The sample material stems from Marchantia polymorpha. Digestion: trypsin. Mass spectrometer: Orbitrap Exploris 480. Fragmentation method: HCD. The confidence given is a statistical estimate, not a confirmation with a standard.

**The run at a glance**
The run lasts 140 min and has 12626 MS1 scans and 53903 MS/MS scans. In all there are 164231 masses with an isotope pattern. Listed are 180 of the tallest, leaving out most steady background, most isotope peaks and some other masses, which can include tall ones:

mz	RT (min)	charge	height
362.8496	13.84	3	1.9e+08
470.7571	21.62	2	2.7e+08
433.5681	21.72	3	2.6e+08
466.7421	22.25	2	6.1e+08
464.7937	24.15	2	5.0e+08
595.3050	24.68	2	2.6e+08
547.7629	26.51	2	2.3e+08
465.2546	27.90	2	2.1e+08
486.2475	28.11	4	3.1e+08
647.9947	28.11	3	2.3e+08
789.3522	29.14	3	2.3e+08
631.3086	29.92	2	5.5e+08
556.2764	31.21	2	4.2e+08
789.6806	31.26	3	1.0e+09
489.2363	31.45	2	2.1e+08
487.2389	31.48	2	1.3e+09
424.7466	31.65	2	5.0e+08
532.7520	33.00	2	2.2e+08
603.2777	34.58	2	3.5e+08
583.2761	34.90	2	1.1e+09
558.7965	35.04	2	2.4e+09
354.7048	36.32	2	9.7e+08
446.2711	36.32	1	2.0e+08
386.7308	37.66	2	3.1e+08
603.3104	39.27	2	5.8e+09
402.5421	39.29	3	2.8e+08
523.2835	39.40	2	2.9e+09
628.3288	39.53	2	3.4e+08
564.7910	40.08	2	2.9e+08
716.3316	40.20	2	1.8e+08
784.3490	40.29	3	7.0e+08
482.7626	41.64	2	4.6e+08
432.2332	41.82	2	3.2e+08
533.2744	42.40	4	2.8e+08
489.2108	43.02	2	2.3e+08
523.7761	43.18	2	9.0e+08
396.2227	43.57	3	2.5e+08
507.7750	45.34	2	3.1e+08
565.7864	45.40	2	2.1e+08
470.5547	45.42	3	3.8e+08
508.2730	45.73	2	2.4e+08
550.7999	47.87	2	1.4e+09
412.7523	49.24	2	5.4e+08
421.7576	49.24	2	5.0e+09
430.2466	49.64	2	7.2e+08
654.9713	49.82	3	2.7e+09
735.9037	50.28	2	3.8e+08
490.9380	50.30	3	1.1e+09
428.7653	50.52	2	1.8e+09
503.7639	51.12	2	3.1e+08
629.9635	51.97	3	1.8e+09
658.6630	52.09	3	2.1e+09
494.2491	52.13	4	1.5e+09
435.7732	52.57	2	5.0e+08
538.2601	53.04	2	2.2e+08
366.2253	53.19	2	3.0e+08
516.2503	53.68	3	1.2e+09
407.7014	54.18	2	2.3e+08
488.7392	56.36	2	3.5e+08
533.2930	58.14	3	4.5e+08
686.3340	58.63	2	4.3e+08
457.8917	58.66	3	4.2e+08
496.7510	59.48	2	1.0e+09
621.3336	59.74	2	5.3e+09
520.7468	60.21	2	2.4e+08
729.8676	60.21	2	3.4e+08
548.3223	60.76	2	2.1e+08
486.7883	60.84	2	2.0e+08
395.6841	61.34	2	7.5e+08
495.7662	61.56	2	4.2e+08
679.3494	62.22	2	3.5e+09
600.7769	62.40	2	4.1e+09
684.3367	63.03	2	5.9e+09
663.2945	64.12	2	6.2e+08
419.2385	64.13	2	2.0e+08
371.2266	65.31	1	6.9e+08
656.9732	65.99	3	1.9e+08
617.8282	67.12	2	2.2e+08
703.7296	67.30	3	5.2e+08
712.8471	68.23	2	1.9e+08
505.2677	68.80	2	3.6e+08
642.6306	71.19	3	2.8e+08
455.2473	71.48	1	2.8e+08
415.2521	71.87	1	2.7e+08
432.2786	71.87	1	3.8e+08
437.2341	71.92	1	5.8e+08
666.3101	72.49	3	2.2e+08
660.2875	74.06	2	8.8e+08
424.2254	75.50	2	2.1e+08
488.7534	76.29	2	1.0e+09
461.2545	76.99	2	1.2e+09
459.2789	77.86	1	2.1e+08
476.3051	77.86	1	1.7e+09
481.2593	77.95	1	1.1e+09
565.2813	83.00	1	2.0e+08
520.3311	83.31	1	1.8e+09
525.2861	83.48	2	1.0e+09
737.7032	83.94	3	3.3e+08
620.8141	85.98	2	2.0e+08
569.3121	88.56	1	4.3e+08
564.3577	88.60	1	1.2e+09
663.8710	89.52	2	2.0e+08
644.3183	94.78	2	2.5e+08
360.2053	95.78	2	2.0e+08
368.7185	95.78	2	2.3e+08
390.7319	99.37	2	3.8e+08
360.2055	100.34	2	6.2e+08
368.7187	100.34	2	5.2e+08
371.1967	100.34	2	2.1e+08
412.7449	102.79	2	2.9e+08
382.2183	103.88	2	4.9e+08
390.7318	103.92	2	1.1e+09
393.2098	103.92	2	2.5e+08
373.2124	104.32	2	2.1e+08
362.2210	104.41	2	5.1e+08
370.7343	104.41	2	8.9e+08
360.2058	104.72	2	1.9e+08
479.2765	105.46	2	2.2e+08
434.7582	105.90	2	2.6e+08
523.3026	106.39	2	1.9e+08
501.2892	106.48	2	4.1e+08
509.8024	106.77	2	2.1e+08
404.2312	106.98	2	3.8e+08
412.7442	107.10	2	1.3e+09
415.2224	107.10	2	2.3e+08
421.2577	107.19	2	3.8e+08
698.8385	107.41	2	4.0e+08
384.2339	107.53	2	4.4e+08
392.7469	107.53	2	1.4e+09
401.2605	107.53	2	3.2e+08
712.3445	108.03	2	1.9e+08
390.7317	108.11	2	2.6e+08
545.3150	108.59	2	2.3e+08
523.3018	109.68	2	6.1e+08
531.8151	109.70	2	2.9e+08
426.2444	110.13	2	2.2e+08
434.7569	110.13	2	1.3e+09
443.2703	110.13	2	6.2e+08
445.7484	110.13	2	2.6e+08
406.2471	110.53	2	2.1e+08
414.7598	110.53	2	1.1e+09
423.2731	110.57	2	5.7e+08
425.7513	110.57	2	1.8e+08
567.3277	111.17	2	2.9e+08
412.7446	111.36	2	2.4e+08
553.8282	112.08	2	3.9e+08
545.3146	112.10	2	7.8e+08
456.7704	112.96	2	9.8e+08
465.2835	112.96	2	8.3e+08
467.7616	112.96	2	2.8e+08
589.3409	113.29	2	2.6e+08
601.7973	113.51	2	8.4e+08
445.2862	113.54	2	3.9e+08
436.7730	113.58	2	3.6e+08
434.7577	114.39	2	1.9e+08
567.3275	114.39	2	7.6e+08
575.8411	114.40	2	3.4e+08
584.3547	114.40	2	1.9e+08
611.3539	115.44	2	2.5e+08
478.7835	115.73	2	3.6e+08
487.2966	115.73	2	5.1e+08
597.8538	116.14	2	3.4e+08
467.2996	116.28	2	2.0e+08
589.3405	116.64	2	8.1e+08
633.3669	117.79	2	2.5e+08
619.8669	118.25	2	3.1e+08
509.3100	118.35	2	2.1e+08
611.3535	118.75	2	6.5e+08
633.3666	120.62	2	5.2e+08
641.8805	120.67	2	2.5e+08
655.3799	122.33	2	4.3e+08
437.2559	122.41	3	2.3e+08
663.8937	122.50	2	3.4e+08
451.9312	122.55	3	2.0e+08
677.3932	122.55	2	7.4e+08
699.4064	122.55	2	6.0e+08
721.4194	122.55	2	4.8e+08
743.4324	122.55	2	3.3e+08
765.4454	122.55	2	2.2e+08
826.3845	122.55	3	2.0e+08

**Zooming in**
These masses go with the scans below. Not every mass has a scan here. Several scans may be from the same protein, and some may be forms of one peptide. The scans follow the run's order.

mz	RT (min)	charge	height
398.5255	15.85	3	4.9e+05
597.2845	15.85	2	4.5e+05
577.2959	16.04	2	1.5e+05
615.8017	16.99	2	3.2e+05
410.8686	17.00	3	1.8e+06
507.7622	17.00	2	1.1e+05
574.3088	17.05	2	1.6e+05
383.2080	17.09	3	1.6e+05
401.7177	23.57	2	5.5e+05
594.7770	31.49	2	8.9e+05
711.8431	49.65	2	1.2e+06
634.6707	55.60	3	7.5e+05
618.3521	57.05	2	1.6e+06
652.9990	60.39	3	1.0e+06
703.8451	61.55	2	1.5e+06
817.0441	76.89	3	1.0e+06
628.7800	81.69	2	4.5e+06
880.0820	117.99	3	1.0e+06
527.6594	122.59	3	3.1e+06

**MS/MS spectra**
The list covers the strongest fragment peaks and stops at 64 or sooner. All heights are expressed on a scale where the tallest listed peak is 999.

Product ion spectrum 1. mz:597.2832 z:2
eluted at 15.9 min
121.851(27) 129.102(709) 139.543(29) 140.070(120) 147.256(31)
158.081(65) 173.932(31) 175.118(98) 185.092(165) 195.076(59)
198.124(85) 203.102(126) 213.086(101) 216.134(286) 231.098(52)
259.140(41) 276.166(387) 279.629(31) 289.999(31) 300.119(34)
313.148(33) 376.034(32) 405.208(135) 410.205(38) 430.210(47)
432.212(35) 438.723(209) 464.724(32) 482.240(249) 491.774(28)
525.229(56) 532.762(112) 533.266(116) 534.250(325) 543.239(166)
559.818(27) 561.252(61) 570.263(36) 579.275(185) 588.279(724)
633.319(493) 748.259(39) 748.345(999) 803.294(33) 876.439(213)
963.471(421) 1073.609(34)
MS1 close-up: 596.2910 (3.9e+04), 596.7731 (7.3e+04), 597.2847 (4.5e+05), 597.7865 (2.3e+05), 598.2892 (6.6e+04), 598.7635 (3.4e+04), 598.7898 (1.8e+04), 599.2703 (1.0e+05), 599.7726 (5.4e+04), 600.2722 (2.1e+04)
Possible sequences:
* ETSKDVEETR - 99%
Source protein: TATA element modulatory factor 1 TATA binding domain-containing protein (MARPO_0013s0180, A0A2R6XIP2)
Fragment annotation: 175.118: y1+; 198.124: int(SK-H2O); 203.102: a2+; 213.086: b2-H2O+; 216.134: int(SK); 231.098: b2+; 259.140: y2-NH3+; 276.166: y2+; 300.119: b3-H2O+; 405.208: y3+; 430.210: y7-NH3++; 438.723: y7++; 482.240: y8++; 532.762: y9++; 533.266: y9++ 13C; 534.250: y4+; 543.239: b5-H2O+; 561.252: b5+; 588.279: parent-H2O++; 633.319: y5+; 748.345: y6+; 876.439: y7+; 963.471: y8+

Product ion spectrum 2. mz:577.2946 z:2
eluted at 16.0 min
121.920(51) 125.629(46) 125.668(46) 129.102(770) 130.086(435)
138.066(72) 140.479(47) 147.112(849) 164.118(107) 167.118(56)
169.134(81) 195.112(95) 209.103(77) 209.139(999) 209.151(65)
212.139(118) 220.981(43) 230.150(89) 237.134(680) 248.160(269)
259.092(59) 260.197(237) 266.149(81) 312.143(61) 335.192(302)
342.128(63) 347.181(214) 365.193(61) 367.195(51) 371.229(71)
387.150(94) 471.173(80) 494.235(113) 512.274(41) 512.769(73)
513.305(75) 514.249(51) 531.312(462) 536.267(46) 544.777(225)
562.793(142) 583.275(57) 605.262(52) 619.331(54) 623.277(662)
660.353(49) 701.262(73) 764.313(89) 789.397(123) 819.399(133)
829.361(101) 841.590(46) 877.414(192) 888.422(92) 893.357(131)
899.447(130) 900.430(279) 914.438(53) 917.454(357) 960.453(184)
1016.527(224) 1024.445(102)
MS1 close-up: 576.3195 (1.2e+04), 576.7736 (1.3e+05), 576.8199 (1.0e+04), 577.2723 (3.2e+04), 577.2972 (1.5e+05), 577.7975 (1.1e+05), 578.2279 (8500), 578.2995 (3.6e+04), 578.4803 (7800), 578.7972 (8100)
Possible sequences:
* HVQEEPVSTK - 99%
Source protein: TATA element modulatory factor 1 TATA binding domain-containing protein (MARPO_0013s0180, A0A2R6XIP2)
Fragment annotation: 129.102: y1-H2O+; 130.086: y1-NH3+; 147.112: y1+; 209.139: a2+; 230.150: y2-H2O+; 237.134: b2+; 248.160: y2+; 259.092: int(EE); 312.143: b5++; 335.192: y3+; 347.181: b3-H2O+; 365.193: b3+; 387.150: int(QEE); 494.235: b4+; 513.305: y5-H2O+; 531.312: y5+; 605.262: b5-H2O+; 623.277: b5+; 660.353: y6+; 789.397: y7+; 819.399: b7+; 888.422: b8-H2O+; 899.447: y8-H2O+; 900.430: y8-NH3+; 917.454: y8+; 1016.527: y9+

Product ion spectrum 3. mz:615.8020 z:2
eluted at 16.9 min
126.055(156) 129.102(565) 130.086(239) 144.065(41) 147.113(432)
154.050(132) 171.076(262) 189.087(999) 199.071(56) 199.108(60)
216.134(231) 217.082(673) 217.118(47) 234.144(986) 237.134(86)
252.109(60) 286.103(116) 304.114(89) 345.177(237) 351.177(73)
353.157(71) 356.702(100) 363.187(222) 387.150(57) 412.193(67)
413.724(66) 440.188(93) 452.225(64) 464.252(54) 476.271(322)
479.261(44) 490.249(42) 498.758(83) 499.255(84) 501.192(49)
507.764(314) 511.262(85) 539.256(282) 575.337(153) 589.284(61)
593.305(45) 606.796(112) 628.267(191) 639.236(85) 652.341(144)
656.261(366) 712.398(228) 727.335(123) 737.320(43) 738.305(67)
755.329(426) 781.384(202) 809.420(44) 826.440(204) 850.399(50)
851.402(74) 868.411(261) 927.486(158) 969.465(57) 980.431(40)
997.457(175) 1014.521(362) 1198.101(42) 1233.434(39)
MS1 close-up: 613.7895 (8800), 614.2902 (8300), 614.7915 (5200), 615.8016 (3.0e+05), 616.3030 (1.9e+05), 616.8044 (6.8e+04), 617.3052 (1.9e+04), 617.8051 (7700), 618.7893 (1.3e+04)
Possible sequences:
* SESTNHVIESK - 99%
Source protein: TATA element modulatory factor 1 TATA binding domain-containing protein (MARPO_0013s0180, A0A2R6XIP2)
Fragment annotation: 129.102: y1-H2O+; 130.086: y1-NH3+; 147.113: y1+; 189.087: a2+; 199.071: b2-H2O+; 216.134: y2-H2O+; 217.082: b2+; 217.118: y2-NH3+; 234.144: y2+; 237.134: int(HV); 252.109: int(NH); 286.103: b3-H2O+; 304.114: b3+; 345.177: y3-H2O+; 351.177: int(NHV); 353.157: int(TNH); 356.702: y6++; 363.187: y3+; 387.150: b4-H2O+; 413.724: y7++; 440.188: int(STNH); 452.225: int(TNHV); 464.252: y8++; 476.271: y4+; 479.261: int(HVIE); 498.758: y9-H2O++; 499.255: y9-NH3++; 501.192: b5-H2O+; 507.764: y9++; 575.337: y5+; 606.796: parent-H2O++; 628.267: a6+; 639.236: b6-NH3+; 656.261: b6+; 712.398: y6+; 727.335: a7+; 737.320: b7-H2O+; 738.305: b7-NH3+; 755.329: b7+; 809.420: y7-NH3+; 826.440: y7+; 850.399: b8-H2O+; 868.411: b8+; 927.486: y8+; 969.465: a9+; 980.431: b9-NH3+; 997.457: b9+; 1014.521: y9+

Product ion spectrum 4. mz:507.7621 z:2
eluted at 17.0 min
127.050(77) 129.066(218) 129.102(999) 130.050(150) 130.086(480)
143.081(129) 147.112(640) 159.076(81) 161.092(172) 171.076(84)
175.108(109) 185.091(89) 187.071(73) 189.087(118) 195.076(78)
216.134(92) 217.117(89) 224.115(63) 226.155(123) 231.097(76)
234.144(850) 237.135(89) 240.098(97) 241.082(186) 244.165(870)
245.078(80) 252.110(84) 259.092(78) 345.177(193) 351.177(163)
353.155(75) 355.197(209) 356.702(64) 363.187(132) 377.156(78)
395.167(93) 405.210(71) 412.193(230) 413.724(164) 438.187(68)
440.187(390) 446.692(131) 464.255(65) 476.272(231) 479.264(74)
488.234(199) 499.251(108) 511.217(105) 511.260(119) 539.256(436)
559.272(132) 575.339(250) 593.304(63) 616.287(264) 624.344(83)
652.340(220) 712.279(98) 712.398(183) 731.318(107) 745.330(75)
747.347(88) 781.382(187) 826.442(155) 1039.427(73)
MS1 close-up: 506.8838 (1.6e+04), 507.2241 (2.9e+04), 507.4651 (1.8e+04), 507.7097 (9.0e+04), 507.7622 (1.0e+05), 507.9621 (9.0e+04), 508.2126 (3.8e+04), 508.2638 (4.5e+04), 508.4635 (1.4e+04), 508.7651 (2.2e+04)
Relative to scan 3, this peptide measures about 216.08 Da lighter. The two peak together, so the shorter may have broken off the longer in the ion source. The peaks in common include scan 3's y2+, y3+, y4+, y5+, y6+, y6++, y7+ and y7++. Moved by the same mass: that scan's b6+ to 440.187 (b4+ here), b7+ to 539.256 (b5+ here), b8+ to 652.340 (b6+ here), b9+ to 781.382 (b7+ here).
Possible sequences:
* STNHVIESK - 99%
Source protein: TATA element modulatory factor 1 TATA binding domain-containing protein (MARPO_0013s0180, A0A2R6XIP2)
Fragment annotation: 129.102: y1-H2O+; 130.086: y1-NH3+; 147.112: y1+; 161.092: a2+; 171.076: b2-H2O+; 189.087: b2+; 216.134: y2-H2O+; 217.117: y2-NH3+; 224.115: int(NH-CO); 234.144: y2+; 237.135: int(HV); 252.110: int(NH); 345.177: y3-H2O+; 351.177: int(NHV); 353.155: int(TNH); 356.702: y6++; 363.187: y3+; 405.210: y7-NH3++; 412.193: a4+; 413.724: y7++; 440.187: b4+; 476.272: y4+; 479.264: int(HVIE); 499.251: parent-NH3++; 511.260: a5+; 539.256: b5+; 575.339: y5+; 624.344: a6+; 652.340: b6+; 712.398: y6+; 781.382: b7+; 826.442: y7+

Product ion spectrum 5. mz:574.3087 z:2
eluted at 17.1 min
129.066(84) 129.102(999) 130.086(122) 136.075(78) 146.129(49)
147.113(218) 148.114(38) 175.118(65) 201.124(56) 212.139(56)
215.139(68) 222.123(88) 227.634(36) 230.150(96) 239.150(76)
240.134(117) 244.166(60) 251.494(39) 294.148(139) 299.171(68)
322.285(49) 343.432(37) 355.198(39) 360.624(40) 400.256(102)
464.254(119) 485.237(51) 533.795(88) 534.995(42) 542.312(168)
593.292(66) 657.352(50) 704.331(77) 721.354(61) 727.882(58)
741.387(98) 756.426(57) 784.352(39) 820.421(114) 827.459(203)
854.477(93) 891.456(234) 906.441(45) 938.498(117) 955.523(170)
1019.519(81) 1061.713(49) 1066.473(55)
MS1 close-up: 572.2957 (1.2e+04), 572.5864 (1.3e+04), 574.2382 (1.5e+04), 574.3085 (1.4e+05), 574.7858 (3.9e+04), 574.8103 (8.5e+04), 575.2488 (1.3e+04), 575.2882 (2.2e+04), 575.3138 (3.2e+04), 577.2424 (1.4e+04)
Possible sequences:
* KQAVQEGIM(ox)K - 99%
Source protein: TATA element modulatory factor 1 TATA binding domain-containing protein (MARPO_0013s0180, A0A2R6XIP2)
Fragment annotation: 129.102: y1-H2O+; 130.086: y1-NH3+; 147.113: y1+; 148.114: y1+ 13C; 230.150: y2-CH4SO+; 239.150: b2-H2O+; 240.134: b2-NH3+; 294.148: y2+; 299.171: int(QAV); 400.256: y4-CH4SO+; 464.254: y4+; 542.312: parent-CH4SO++; 593.292: y5+; 657.352: y6-CH4SO+; 704.331: y6-NH3+; 721.354: y6+; 741.387: b7+; 756.426: y7-CH4SO+; 820.421: y7+; 827.459: y8-CH4SO+; 854.477: b8+; 891.456: y8+; 955.523: y9-CH4SO+; 1019.519: y9+

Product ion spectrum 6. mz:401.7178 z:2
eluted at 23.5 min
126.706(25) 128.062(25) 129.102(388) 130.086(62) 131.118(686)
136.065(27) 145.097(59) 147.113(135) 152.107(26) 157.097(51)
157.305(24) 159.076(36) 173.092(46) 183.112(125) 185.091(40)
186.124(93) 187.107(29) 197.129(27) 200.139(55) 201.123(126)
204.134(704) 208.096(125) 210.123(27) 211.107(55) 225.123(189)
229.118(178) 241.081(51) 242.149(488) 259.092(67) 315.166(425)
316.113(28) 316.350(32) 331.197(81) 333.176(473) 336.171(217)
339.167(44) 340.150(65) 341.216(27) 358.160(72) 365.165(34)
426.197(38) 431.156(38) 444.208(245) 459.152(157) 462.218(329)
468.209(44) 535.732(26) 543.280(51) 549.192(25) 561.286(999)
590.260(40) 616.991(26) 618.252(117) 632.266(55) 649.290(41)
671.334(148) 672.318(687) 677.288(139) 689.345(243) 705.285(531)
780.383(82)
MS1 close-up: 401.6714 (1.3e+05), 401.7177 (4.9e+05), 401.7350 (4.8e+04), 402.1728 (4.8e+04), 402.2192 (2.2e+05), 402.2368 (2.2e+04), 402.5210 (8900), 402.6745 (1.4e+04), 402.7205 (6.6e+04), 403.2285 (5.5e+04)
Possible sequences:
* LQVEEGK - 98%
Source protein: TATA element modulatory factor 1 TATA binding domain-containing protein (MARPO_0013s0180, A0A2R6XIP2)
Fragment annotation: 129.102: y1-H2O+; 130.086: y1-NH3+; 147.113: y1+; 186.124: y2-H2O+; 187.107: y2-NH3+; 201.123: int(VE-CO); 204.134: y2+; 211.107: int(VE-H2O); 225.123: b2-NH3+; 229.118: int(VE); 241.081: int(EE-H2O); 242.149: b2+; 259.092: int(EE); 315.166: y3-H2O+; 316.113: int(EEG); 333.176: y3+; 336.171: y6-H2O++; 340.150: int(VEE-H2O); 341.216: b3+; 358.160: int(VEE); 444.208: y4-H2O+; 462.218: y4+; 543.280: y5-H2O+; 561.286: y5+; 671.334: y6-H2O+; 672.318: y6-NH3+; 689.345: y6+

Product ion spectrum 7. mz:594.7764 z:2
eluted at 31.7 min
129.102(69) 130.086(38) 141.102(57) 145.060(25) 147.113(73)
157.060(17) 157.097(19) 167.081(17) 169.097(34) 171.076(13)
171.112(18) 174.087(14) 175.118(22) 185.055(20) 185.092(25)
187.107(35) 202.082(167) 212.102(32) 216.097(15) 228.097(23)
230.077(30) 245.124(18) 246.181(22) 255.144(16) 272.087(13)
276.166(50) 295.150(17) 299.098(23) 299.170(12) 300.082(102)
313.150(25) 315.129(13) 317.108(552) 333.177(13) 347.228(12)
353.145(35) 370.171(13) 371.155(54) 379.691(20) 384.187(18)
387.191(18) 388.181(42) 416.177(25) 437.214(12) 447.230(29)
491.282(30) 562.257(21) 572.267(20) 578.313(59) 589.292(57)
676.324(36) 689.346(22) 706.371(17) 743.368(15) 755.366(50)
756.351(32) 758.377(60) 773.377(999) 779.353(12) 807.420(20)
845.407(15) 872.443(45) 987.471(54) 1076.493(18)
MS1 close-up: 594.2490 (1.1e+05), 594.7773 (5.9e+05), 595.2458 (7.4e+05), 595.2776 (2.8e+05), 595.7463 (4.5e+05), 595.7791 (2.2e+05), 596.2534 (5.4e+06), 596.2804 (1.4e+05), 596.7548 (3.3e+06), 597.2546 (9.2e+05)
Possible sequences:
* SNDVPSPSETR - 99%
Source protein: TATA element modulatory factor 1 TATA binding domain-containing protein (MARPO_0013s0180, A0A2R6XIP2)
Fragment annotation: 157.097: int(PS-CO); 167.081: int(PS-H2O); 174.087: a2+; 175.118: y1+; 185.055: b2-NH3+; 185.092: int(PS); 202.082: b2+; 230.077: int(ND); 276.166: y2+; 295.150: y5++; 299.098: b3-H2O+; 300.082: b3-NH3+; 317.108: b3+; 387.191: y7++; 388.181: y3-NH3+; 416.177: b4+; 572.267: y5-NH3+; 589.292: y5+; 676.324: y6+; 755.366: y7-H2O+; 756.351: y7-NH3+; 773.377: y7+; 872.443: y8+; 987.471: y9+

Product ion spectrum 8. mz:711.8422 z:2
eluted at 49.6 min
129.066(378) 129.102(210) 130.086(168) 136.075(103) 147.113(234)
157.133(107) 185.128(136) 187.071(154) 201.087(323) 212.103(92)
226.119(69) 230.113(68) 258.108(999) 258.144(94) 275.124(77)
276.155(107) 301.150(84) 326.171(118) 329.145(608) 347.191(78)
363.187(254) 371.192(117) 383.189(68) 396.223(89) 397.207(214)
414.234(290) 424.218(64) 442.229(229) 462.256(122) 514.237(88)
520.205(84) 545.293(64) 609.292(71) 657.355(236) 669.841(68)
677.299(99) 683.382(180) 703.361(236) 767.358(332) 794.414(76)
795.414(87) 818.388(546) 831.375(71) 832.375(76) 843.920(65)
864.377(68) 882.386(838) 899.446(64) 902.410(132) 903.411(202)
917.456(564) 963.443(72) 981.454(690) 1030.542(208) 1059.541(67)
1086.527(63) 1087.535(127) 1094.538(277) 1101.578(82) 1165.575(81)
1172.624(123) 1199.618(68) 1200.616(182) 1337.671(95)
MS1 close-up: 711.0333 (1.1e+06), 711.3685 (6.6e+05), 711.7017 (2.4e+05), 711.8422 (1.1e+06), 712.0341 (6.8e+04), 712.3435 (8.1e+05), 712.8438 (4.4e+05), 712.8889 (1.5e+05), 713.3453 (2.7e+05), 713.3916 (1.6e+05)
Possible sequences:
* AGEALVDGTM(ox)VSEK - 99%
Source protein: TATA element modulatory factor 1 TATA binding domain-containing protein (MARPO_0013s0180, A0A2R6XIP2)
Fragment annotation: 129.066: b2+; 129.102: y1-H2O+; 130.086: y1-NH3+; 147.113: y1+; 157.133: int(AL-CO); 185.128: int(AL); 187.071: int(GE); 201.087: int(EA); 230.113: a3+; 258.108: b3+; 258.144: y2-H2O+; 276.155: y2+; 301.150: a4+; 329.145: b4+; 363.187: y3+; 371.192: int(GEAL); 414.234: a5+; 424.218: b5-H2O+; 442.229: b5+; 462.256: y4+; 545.293: y5-CH4SO+; 609.292: y5+; 703.361: y7-CH4SO+; 767.358: y7+; 818.388: y8-CH4SO+; 864.377: y8-H2O+; 882.386: y8+; 917.456: y9-CH4SO+; 963.443: y9-H2O+; 981.454: y9+; 1030.542: y10-CH4SO+; 1094.538: y10+; 1101.578: y11-CH4SO+; 1165.575: y11+
Likely also present: RDQNYPGAIAIHHPNVAEK [z=3] - 347.191: y3+; 514.237: b4+; 657.355: y6+; 677.299: b5+; 794.414: y7+; 831.375: b7+; 902.410: b8+; 1086.527: b10+; 1199.618: b11+

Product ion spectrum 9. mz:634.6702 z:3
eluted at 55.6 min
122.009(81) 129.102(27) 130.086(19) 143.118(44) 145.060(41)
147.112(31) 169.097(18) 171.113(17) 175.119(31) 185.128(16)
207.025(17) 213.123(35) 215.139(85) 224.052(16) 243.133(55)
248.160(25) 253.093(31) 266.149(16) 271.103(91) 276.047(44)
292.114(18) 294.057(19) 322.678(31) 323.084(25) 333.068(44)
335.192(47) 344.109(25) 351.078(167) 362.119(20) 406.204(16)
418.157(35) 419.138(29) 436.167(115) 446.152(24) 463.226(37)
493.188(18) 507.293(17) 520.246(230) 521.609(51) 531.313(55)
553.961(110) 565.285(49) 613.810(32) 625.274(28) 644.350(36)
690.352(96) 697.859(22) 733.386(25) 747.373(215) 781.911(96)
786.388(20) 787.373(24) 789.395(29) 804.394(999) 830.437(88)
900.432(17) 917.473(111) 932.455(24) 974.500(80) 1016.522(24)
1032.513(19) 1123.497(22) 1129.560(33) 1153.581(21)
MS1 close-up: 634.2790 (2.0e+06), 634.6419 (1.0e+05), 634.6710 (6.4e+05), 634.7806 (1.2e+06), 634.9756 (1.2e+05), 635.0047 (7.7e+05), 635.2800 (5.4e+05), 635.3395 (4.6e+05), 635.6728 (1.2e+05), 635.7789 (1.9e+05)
Against scan 2, this peptide measures about 748.41 Da heavier. Shared peaks include that scan's y1+, y2+, y3+, y5+, y7+ and y9+.
Possible sequences:
* IEPPAIQHVQEEPVSTK - 99%
Source protein: TATA element modulatory factor 1 TATA binding domain-containing protein (MARPO_0013s0180, A0A2R6XIP2)
Fragment annotation: 129.102: y1-H2O+; 130.086: y1-NH3+; 147.112: y1+; 215.139: a2+; 243.133: b2+; 248.160: y2+; 335.192: y3+; 521.609: y14+++; 531.313: y5+; 553.961: y15+++; 697.859: y12++; 733.386: y13++; 781.911: y14++; 789.395: y7+; 830.437: y15++; 900.432: y8-NH3+; 1016.522: y9+; 1153.581: y10+
Likely also present: GSC(mmts)GIGGGIGGGSSR [z=2] - 145.060: b2+; 175.119: y1+; 294.057: b3+; 351.078: b4+; 406.204: y4+; 463.226: y5+; 520.246: y6+; 690.352: y8+; 747.373: y9+; 804.394: y10+; 917.473: y11+; 974.500: y12+; 1123.497: y13+

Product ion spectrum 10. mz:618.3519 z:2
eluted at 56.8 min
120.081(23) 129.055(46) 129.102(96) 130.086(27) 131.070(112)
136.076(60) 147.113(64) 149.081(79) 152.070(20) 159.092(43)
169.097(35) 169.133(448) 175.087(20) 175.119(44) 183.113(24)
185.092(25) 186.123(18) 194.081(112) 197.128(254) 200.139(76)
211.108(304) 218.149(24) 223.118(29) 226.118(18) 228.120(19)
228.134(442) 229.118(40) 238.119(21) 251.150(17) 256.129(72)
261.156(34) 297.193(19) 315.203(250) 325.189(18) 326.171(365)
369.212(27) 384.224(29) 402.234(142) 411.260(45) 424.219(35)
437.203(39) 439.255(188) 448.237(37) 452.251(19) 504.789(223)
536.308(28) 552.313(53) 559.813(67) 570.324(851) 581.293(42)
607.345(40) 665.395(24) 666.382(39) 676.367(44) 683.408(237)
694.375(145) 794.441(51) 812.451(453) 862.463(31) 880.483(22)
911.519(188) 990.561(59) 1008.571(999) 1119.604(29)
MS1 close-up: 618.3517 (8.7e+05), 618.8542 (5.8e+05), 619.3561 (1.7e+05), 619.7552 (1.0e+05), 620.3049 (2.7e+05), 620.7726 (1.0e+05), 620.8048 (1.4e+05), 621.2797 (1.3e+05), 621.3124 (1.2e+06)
Possible sequences:
* VQPVELPASPAK - 99%
Source protein: TATA element modulatory factor 1 TATA binding domain-containing protein (MARPO_0013s0180, A0A2R6XIP2)
Fragment annotation: 129.102: y1-H2O+; 130.086: y1-NH3+; 147.113: y1+; 169.097: int(PA); 169.133: int(PV-CO); 185.092: int(SP); 197.128: int(PV); 200.139: a2+; 211.108: b2-NH3+; 218.149: y2+; 226.118: int(QP); 228.134: b2+; 229.118: int(VE); 238.119: int(PAS-H2O); 256.129: int(PAS); 297.193: a3+; 315.203: y3+; 325.189: b3+; 326.171: int(PVE); 369.212: int(LPAS); 384.224: y4-H2O+; 402.234: y4+; 424.219: int(PASPA); 439.255: int(PVEL); 504.789: y10++; 536.308: int(PVELP); 552.313: y6-H2O+; 559.813: y11-H2O++; 570.324: y6+; 607.345: int(PVELPA); 665.395: y7-H2O+; 666.382: b6+; 683.408: y7+; 794.441: y8-H2O+; 812.451: y8+; 911.519: y9+; 990.561: y10-H2O+; 1008.571: y10+; 1119.604: y11-NH3+

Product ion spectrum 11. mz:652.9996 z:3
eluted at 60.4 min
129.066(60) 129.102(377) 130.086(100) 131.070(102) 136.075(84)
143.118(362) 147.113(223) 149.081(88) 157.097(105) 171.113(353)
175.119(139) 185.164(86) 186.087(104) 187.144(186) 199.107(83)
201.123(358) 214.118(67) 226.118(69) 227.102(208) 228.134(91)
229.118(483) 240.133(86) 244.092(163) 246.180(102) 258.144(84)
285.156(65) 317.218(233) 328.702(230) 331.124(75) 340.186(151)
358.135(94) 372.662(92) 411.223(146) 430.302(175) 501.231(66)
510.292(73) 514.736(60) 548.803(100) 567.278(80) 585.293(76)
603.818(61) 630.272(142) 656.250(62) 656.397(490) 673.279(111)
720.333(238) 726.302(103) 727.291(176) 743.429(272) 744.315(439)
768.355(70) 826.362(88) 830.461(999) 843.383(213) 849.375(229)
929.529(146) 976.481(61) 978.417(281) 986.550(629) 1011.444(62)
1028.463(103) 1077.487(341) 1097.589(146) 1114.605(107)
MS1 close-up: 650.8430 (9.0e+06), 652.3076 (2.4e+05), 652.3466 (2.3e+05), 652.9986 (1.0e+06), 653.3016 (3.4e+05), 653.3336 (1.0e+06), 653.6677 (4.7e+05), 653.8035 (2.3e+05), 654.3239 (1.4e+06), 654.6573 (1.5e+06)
Possible sequences:
* VASENENVQGVSSPEIAVK - 99%
Source protein: TATA element modulatory factor 1 TATA binding domain-containing protein (MARPO_0013s0180, A0A2R6XIP2)
Fragment annotation: 129.102: y1-H2O+; 130.086: y1-NH3+; 143.118: a2+; 147.113: y1+; 157.097: int(GV); 171.113: b2+; 186.087: int(QG); 199.107: int(PE-CO); 214.118: int(NV); 227.102: int(PE); 228.134: int(VQ); 240.133: b3-H2O+; 244.092: int(EN); 246.180: y2+; 258.144: b3+; 285.156: int(VQG); 317.218: y3+; 328.702: y6++; 331.124: int(SEN); 340.186: int(PEI); 358.135: int(NEN); 411.223: int(PEIA); 430.302: y4+; 501.231: b5+; 510.292: int(PEIAV); 548.803: y11-H2O++; 630.272: b6+; 656.397: y6+; 726.302: b7-H2O+; 727.291: b7-NH3+; 743.429: y7+; 744.315: b7+; 826.362: b8-NH3+; 830.461: y8+; 843.383: b8+; 929.529: y9+; 986.550: y10+; 1011.444: b10-NH3+; 1028.463: b10+; 1097.589: y11-NH3+; 1114.605: y11+

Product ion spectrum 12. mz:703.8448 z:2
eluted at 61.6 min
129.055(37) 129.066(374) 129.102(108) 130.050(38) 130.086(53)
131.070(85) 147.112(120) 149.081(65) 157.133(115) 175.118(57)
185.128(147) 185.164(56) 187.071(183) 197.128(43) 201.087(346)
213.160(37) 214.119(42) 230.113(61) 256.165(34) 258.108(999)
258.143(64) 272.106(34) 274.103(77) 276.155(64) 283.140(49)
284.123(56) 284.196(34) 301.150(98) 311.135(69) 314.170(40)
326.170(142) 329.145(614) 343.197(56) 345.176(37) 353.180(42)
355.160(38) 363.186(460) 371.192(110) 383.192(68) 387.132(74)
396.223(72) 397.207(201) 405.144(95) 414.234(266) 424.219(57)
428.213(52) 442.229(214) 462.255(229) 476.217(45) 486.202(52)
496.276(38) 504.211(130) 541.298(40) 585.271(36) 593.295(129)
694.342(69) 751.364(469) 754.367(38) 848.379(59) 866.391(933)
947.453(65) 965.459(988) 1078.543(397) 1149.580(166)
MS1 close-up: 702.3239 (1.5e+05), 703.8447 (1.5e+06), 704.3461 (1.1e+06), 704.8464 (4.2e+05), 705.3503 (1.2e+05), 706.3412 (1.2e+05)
Against scan 8, the neutral mass is about 15.99 Da lighter. The peaks in common include that scan's b2+, b3+, b4+, b5+, y1+, y2+, y3+ and y4+. Moved by the same mass: that scan's y5+ to 593.295, y7+ to 751.364, y8+ to 866.391, y9+ to 965.459, y10+ to 1078.543.
Possible sequences:
* AGEALVDGTMVSEK - 99%
Source protein: TATA element modulatory factor 1 TATA binding domain-containing protein (MARPO_0013s0180, A0A2R6XIP2)
Fragment annotation: 129.066: b2+; 129.102: y1-H2O+; 130.086: y1-NH3+; 147.112: y1+; 157.133: int(AL-CO); 185.128: int(AL); 185.164: int(LV-CO); 187.071: int(GE); 201.087: int(EA); 213.160: int(LV); 230.113: a3+; 258.108: b3+; 258.143: y2-H2O+; 274.103: int(DGT); 276.155: y2+; 284.196: int(ALV); 301.150: a4+; 311.135: b4-H2O+; 314.170: int(EAL); 329.145: b4+; 345.176: y3-H2O+; 363.186: y3+; 371.192: int(GEAL); 405.144: int(DGTM); 414.234: a5+; 424.219: b5-H2O+; 442.229: b5+; 462.255: y4+; 541.298: b6+; 593.295: y5+; 694.342: y6+; 751.364: y7+; 848.379: y8-H2O+; 866.391: y8+; 947.453: y9-H2O+; 965.459: y9+; 1078.543: y10+; 1149.580: y11+

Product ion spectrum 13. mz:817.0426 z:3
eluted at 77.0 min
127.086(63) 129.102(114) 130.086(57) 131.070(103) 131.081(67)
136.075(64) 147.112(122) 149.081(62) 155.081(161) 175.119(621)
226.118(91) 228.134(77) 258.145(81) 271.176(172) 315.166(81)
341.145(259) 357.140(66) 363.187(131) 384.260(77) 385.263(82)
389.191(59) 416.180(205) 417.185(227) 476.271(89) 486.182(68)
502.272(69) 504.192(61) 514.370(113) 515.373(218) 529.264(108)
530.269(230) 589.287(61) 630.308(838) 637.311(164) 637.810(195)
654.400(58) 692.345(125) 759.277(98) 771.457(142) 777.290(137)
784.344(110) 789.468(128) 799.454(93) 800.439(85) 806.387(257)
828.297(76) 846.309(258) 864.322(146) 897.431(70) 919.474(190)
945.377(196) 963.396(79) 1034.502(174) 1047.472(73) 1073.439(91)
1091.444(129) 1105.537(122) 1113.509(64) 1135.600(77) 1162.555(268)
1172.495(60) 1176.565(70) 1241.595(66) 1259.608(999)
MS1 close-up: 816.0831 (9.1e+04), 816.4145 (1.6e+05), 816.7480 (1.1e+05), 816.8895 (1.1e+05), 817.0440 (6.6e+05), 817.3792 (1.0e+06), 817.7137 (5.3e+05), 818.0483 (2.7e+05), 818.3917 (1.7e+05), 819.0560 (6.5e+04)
Possible sequences:
* SGTEESGESVQVPGADINSELSEK - 99%
Source protein: TATA element modulatory factor 1 TATA binding domain-containing protein (MARPO_0013s0180, A0A2R6XIP2)
Fragment annotation: 127.086: int(PG-CO); 129.102: y1-H2O+; 130.086: y1-NH3+; 147.112: y1+; 155.081: int(PG); 226.118: int(PGA); 228.134: int(VQ); 258.145: y2-H2O+; 315.166: int(SVQ); 341.145: int(PGAD); 357.140: b4-H2O+; 363.187: y3+; 476.271: y4+; 486.182: b5-H2O+; 504.192: b5+; 630.308: y12++; 692.345: y6+; 759.277: b8-H2O+; 777.290: b8+; 806.387: y7+; 846.309: b9-H2O+; 864.322: b9+; 919.474: y8+; 945.377: b10-H2O+; 963.396: b10+; 1034.502: y9+; 1073.439: b11-H2O+; 1091.444: b11+; 1105.537: y10+; 1162.555: y11+; 1172.495: b12-H2O+; 1241.595: y12-H2O+; 1259.608: y12+

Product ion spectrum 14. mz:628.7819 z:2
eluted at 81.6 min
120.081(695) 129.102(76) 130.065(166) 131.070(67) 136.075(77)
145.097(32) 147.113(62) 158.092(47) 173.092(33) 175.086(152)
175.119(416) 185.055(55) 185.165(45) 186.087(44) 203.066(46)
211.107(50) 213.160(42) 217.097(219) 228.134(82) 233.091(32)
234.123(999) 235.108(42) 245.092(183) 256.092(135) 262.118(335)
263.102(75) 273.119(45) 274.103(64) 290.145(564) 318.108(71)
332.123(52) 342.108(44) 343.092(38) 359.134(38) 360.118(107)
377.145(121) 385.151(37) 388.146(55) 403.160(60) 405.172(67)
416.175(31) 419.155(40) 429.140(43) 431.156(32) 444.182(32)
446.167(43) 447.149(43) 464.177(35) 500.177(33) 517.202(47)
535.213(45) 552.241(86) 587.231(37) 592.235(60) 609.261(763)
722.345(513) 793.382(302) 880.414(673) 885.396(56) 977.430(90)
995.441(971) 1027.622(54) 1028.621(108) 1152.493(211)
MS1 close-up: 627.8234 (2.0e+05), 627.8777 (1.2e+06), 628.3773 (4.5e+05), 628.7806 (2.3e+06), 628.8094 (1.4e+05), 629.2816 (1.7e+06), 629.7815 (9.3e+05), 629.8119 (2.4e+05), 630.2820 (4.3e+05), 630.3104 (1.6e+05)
Possible sequences:
* NFDSALGFDDR - 99%
Source protein: TATA element modulatory factor 1 TATA binding domain-containing protein (MARPO_0013s0180, A0A2R6XIP2)
Fragment annotation: 120.081: immonium F; 158.092: y1-NH3+; 175.119: y1+; 185.055: int(DS-H2O); 203.066: int(DS); 234.123: a2+; 235.108: int(FD-CO); 245.092: b2-NH3+; 256.092: int(DSA-H2O); 262.118: b2+; 263.102: int(FD); 273.119: y2-NH3+; 274.103: int(DSA); 290.145: y2+; 359.134: b3-H2O+; 360.118: b3-NH3+; 377.145: b3+; 388.146: y3-NH3+; 405.172: y3+; 446.167: b4-H2O+; 447.149: b4-NH3+; 464.177: b4+; 517.202: b5-H2O+; 535.213: b5+; 552.241: y4+; 592.235: y5-NH3+; 609.261: y5+; 722.345: y6+; 793.382: y7+; 880.414: y8+; 977.430: y9-H2O+; 995.441: y9+

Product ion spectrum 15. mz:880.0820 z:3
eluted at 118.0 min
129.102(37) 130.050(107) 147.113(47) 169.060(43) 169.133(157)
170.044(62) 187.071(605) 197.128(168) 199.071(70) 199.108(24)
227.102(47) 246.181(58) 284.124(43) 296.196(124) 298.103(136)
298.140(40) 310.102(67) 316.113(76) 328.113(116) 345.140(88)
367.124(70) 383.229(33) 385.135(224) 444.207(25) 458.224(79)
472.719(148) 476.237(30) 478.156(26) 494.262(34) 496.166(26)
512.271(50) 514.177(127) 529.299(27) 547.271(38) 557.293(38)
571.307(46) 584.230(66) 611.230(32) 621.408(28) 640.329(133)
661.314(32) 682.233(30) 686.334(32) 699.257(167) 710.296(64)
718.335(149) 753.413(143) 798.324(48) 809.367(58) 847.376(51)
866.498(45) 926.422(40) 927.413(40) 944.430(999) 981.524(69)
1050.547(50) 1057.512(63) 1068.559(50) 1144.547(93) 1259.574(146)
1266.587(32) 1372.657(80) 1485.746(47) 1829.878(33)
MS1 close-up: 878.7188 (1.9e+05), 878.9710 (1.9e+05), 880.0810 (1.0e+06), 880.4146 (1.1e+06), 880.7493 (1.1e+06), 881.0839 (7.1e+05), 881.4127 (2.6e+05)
Possible sequences:
* (pyro)-QSEGEPVVSEQLLDSLPEGNADDVK - 99%
Source protein: TATA element modulatory factor 1 TATA binding domain-containing protein (MARPO_0013s0180, A0A2R6XIP2)
Fragment annotation: 129.102: y1-H2O+; 147.113: y1+; 169.060: int(EG-H2O); 169.133: int(PV-CO); 187.071: int(EG); 197.128: int(PV); 199.071: b2+; 199.108: int(EP-CO); 227.102: int(EP); 246.181: y2+; 284.124: int(GEP); 296.196: int(PVV); 298.103: int(EGE-H2O); 310.102: b3-H2O+; 316.113: int(EGE); 328.113: b3+; 345.140: int(SEQ); 367.124: b4-H2O+; 383.229: int(PVVS); 385.135: b4+; 444.207: int(VSEQ); 458.224: y4-H2O+; 472.719: y9++; 476.237: y4+; 496.166: b5-H2O+; 512.271: int(PVVSE); 514.177: b5+; 547.271: y5+; 584.230: int(PEGNAD); 611.230: b6+; 640.329: int(PVVSEQ); 661.314: y6+; 710.296: b7+; 718.335: y7+; 809.367: b8+; 847.376: y8+; 926.422: y9-H2O+; 944.430: y9+; 1057.512: y10+; 1144.547: y11+; 1259.574: y12+; 1266.587: b12+; 1372.657: y13+; 1485.746: y14+; 1829.878: y17+

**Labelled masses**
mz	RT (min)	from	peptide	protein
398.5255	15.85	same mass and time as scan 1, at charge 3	ETSKDVEETR	TATA element modulatory factor 1 TATA binding domain-containing protein (A0A2R6XIP2)
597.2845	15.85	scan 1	ETSKDVEETR	TATA element modulatory factor 1 TATA binding domain-containing protein (A0A2R6XIP2)
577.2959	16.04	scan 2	HVQEEPVSTK	TATA element modulatory factor 1 TATA binding domain-containing protein (A0A2R6XIP2)
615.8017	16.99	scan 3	SESTNHVIESK	TATA element modulatory factor 1 TATA binding domain-containing protein (A0A2R6XIP2)
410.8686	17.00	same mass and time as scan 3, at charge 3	SESTNHVIESK	TATA element modulatory factor 1 TATA binding domain-containing protein (A0A2R6XIP2)
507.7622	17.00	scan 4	STNHVIESK	TATA element modulatory factor 1 TATA binding domain-containing protein (A0A2R6XIP2)
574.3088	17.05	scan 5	KQAVQEGIM(ox)K	TATA element modulatory factor 1 TATA binding domain-containing protein (A0A2R6XIP2)
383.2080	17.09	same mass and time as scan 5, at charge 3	KQAVQEGIM(ox)K	TATA element modulatory factor 1 TATA binding domain-containing protein (A0A2R6XIP2)
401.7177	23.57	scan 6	LQVEEGK	TATA element modulatory factor 1 TATA binding domain-containing protein (A0A2R6XIP2)
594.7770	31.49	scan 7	SNDVPSPSETR	TATA element modulatory factor 1 TATA binding domain-containing protein (A0A2R6XIP2)
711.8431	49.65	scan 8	AGEALVDGTM(ox)VSEK	TATA element modulatory factor 1 TATA binding domain-containing protein (A0A2R6XIP2)
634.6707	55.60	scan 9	IEPPAIQHVQEEPVSTK	TATA element modulatory factor 1 TATA binding domain-containing protein (A0A2R6XIP2)
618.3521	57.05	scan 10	VQPVELPASPAK	TATA element modulatory factor 1 TATA binding domain-containing protein (A0A2R6XIP2)
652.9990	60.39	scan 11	VASENENVQGVSSPEIAVK	TATA element modulatory factor 1 TATA binding domain-containing protein (A0A2R6XIP2)
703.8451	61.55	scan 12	AGEALVDGTMVSEK	TATA element modulatory factor 1 TATA binding domain-containing protein (A0A2R6XIP2)
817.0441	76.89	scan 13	SGTEESGESVQVPGADINSELSEK	TATA element modulatory factor 1 TATA binding domain-containing protein (A0A2R6XIP2)
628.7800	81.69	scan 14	NFDSALGFDDR	TATA element modulatory factor 1 TATA binding domain-containing protein (A0A2R6XIP2)
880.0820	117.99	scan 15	(pyro)-QSEGEPVVSEQLLDSLPEGNADDVK	TATA element modulatory factor 1 TATA binding domain-containing protein (A0A2R6XIP2)
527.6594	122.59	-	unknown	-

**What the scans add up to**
- Scans 1, 2, 3, 4, 5, 6, 7, 8, 9, 10, 11, 12, 13, 14 and 15: 14 peptides of TATA element modulatory factor 1 TATA binding domain-containing protein (MARPO_0013s0180, A0A2R6XIP2). These scans cover residues 37-70, 74-92, 106-122, 127-150, 167-191, 241-250, 280-290, 296-309, 430-439 and 459-465 of its 954 residues.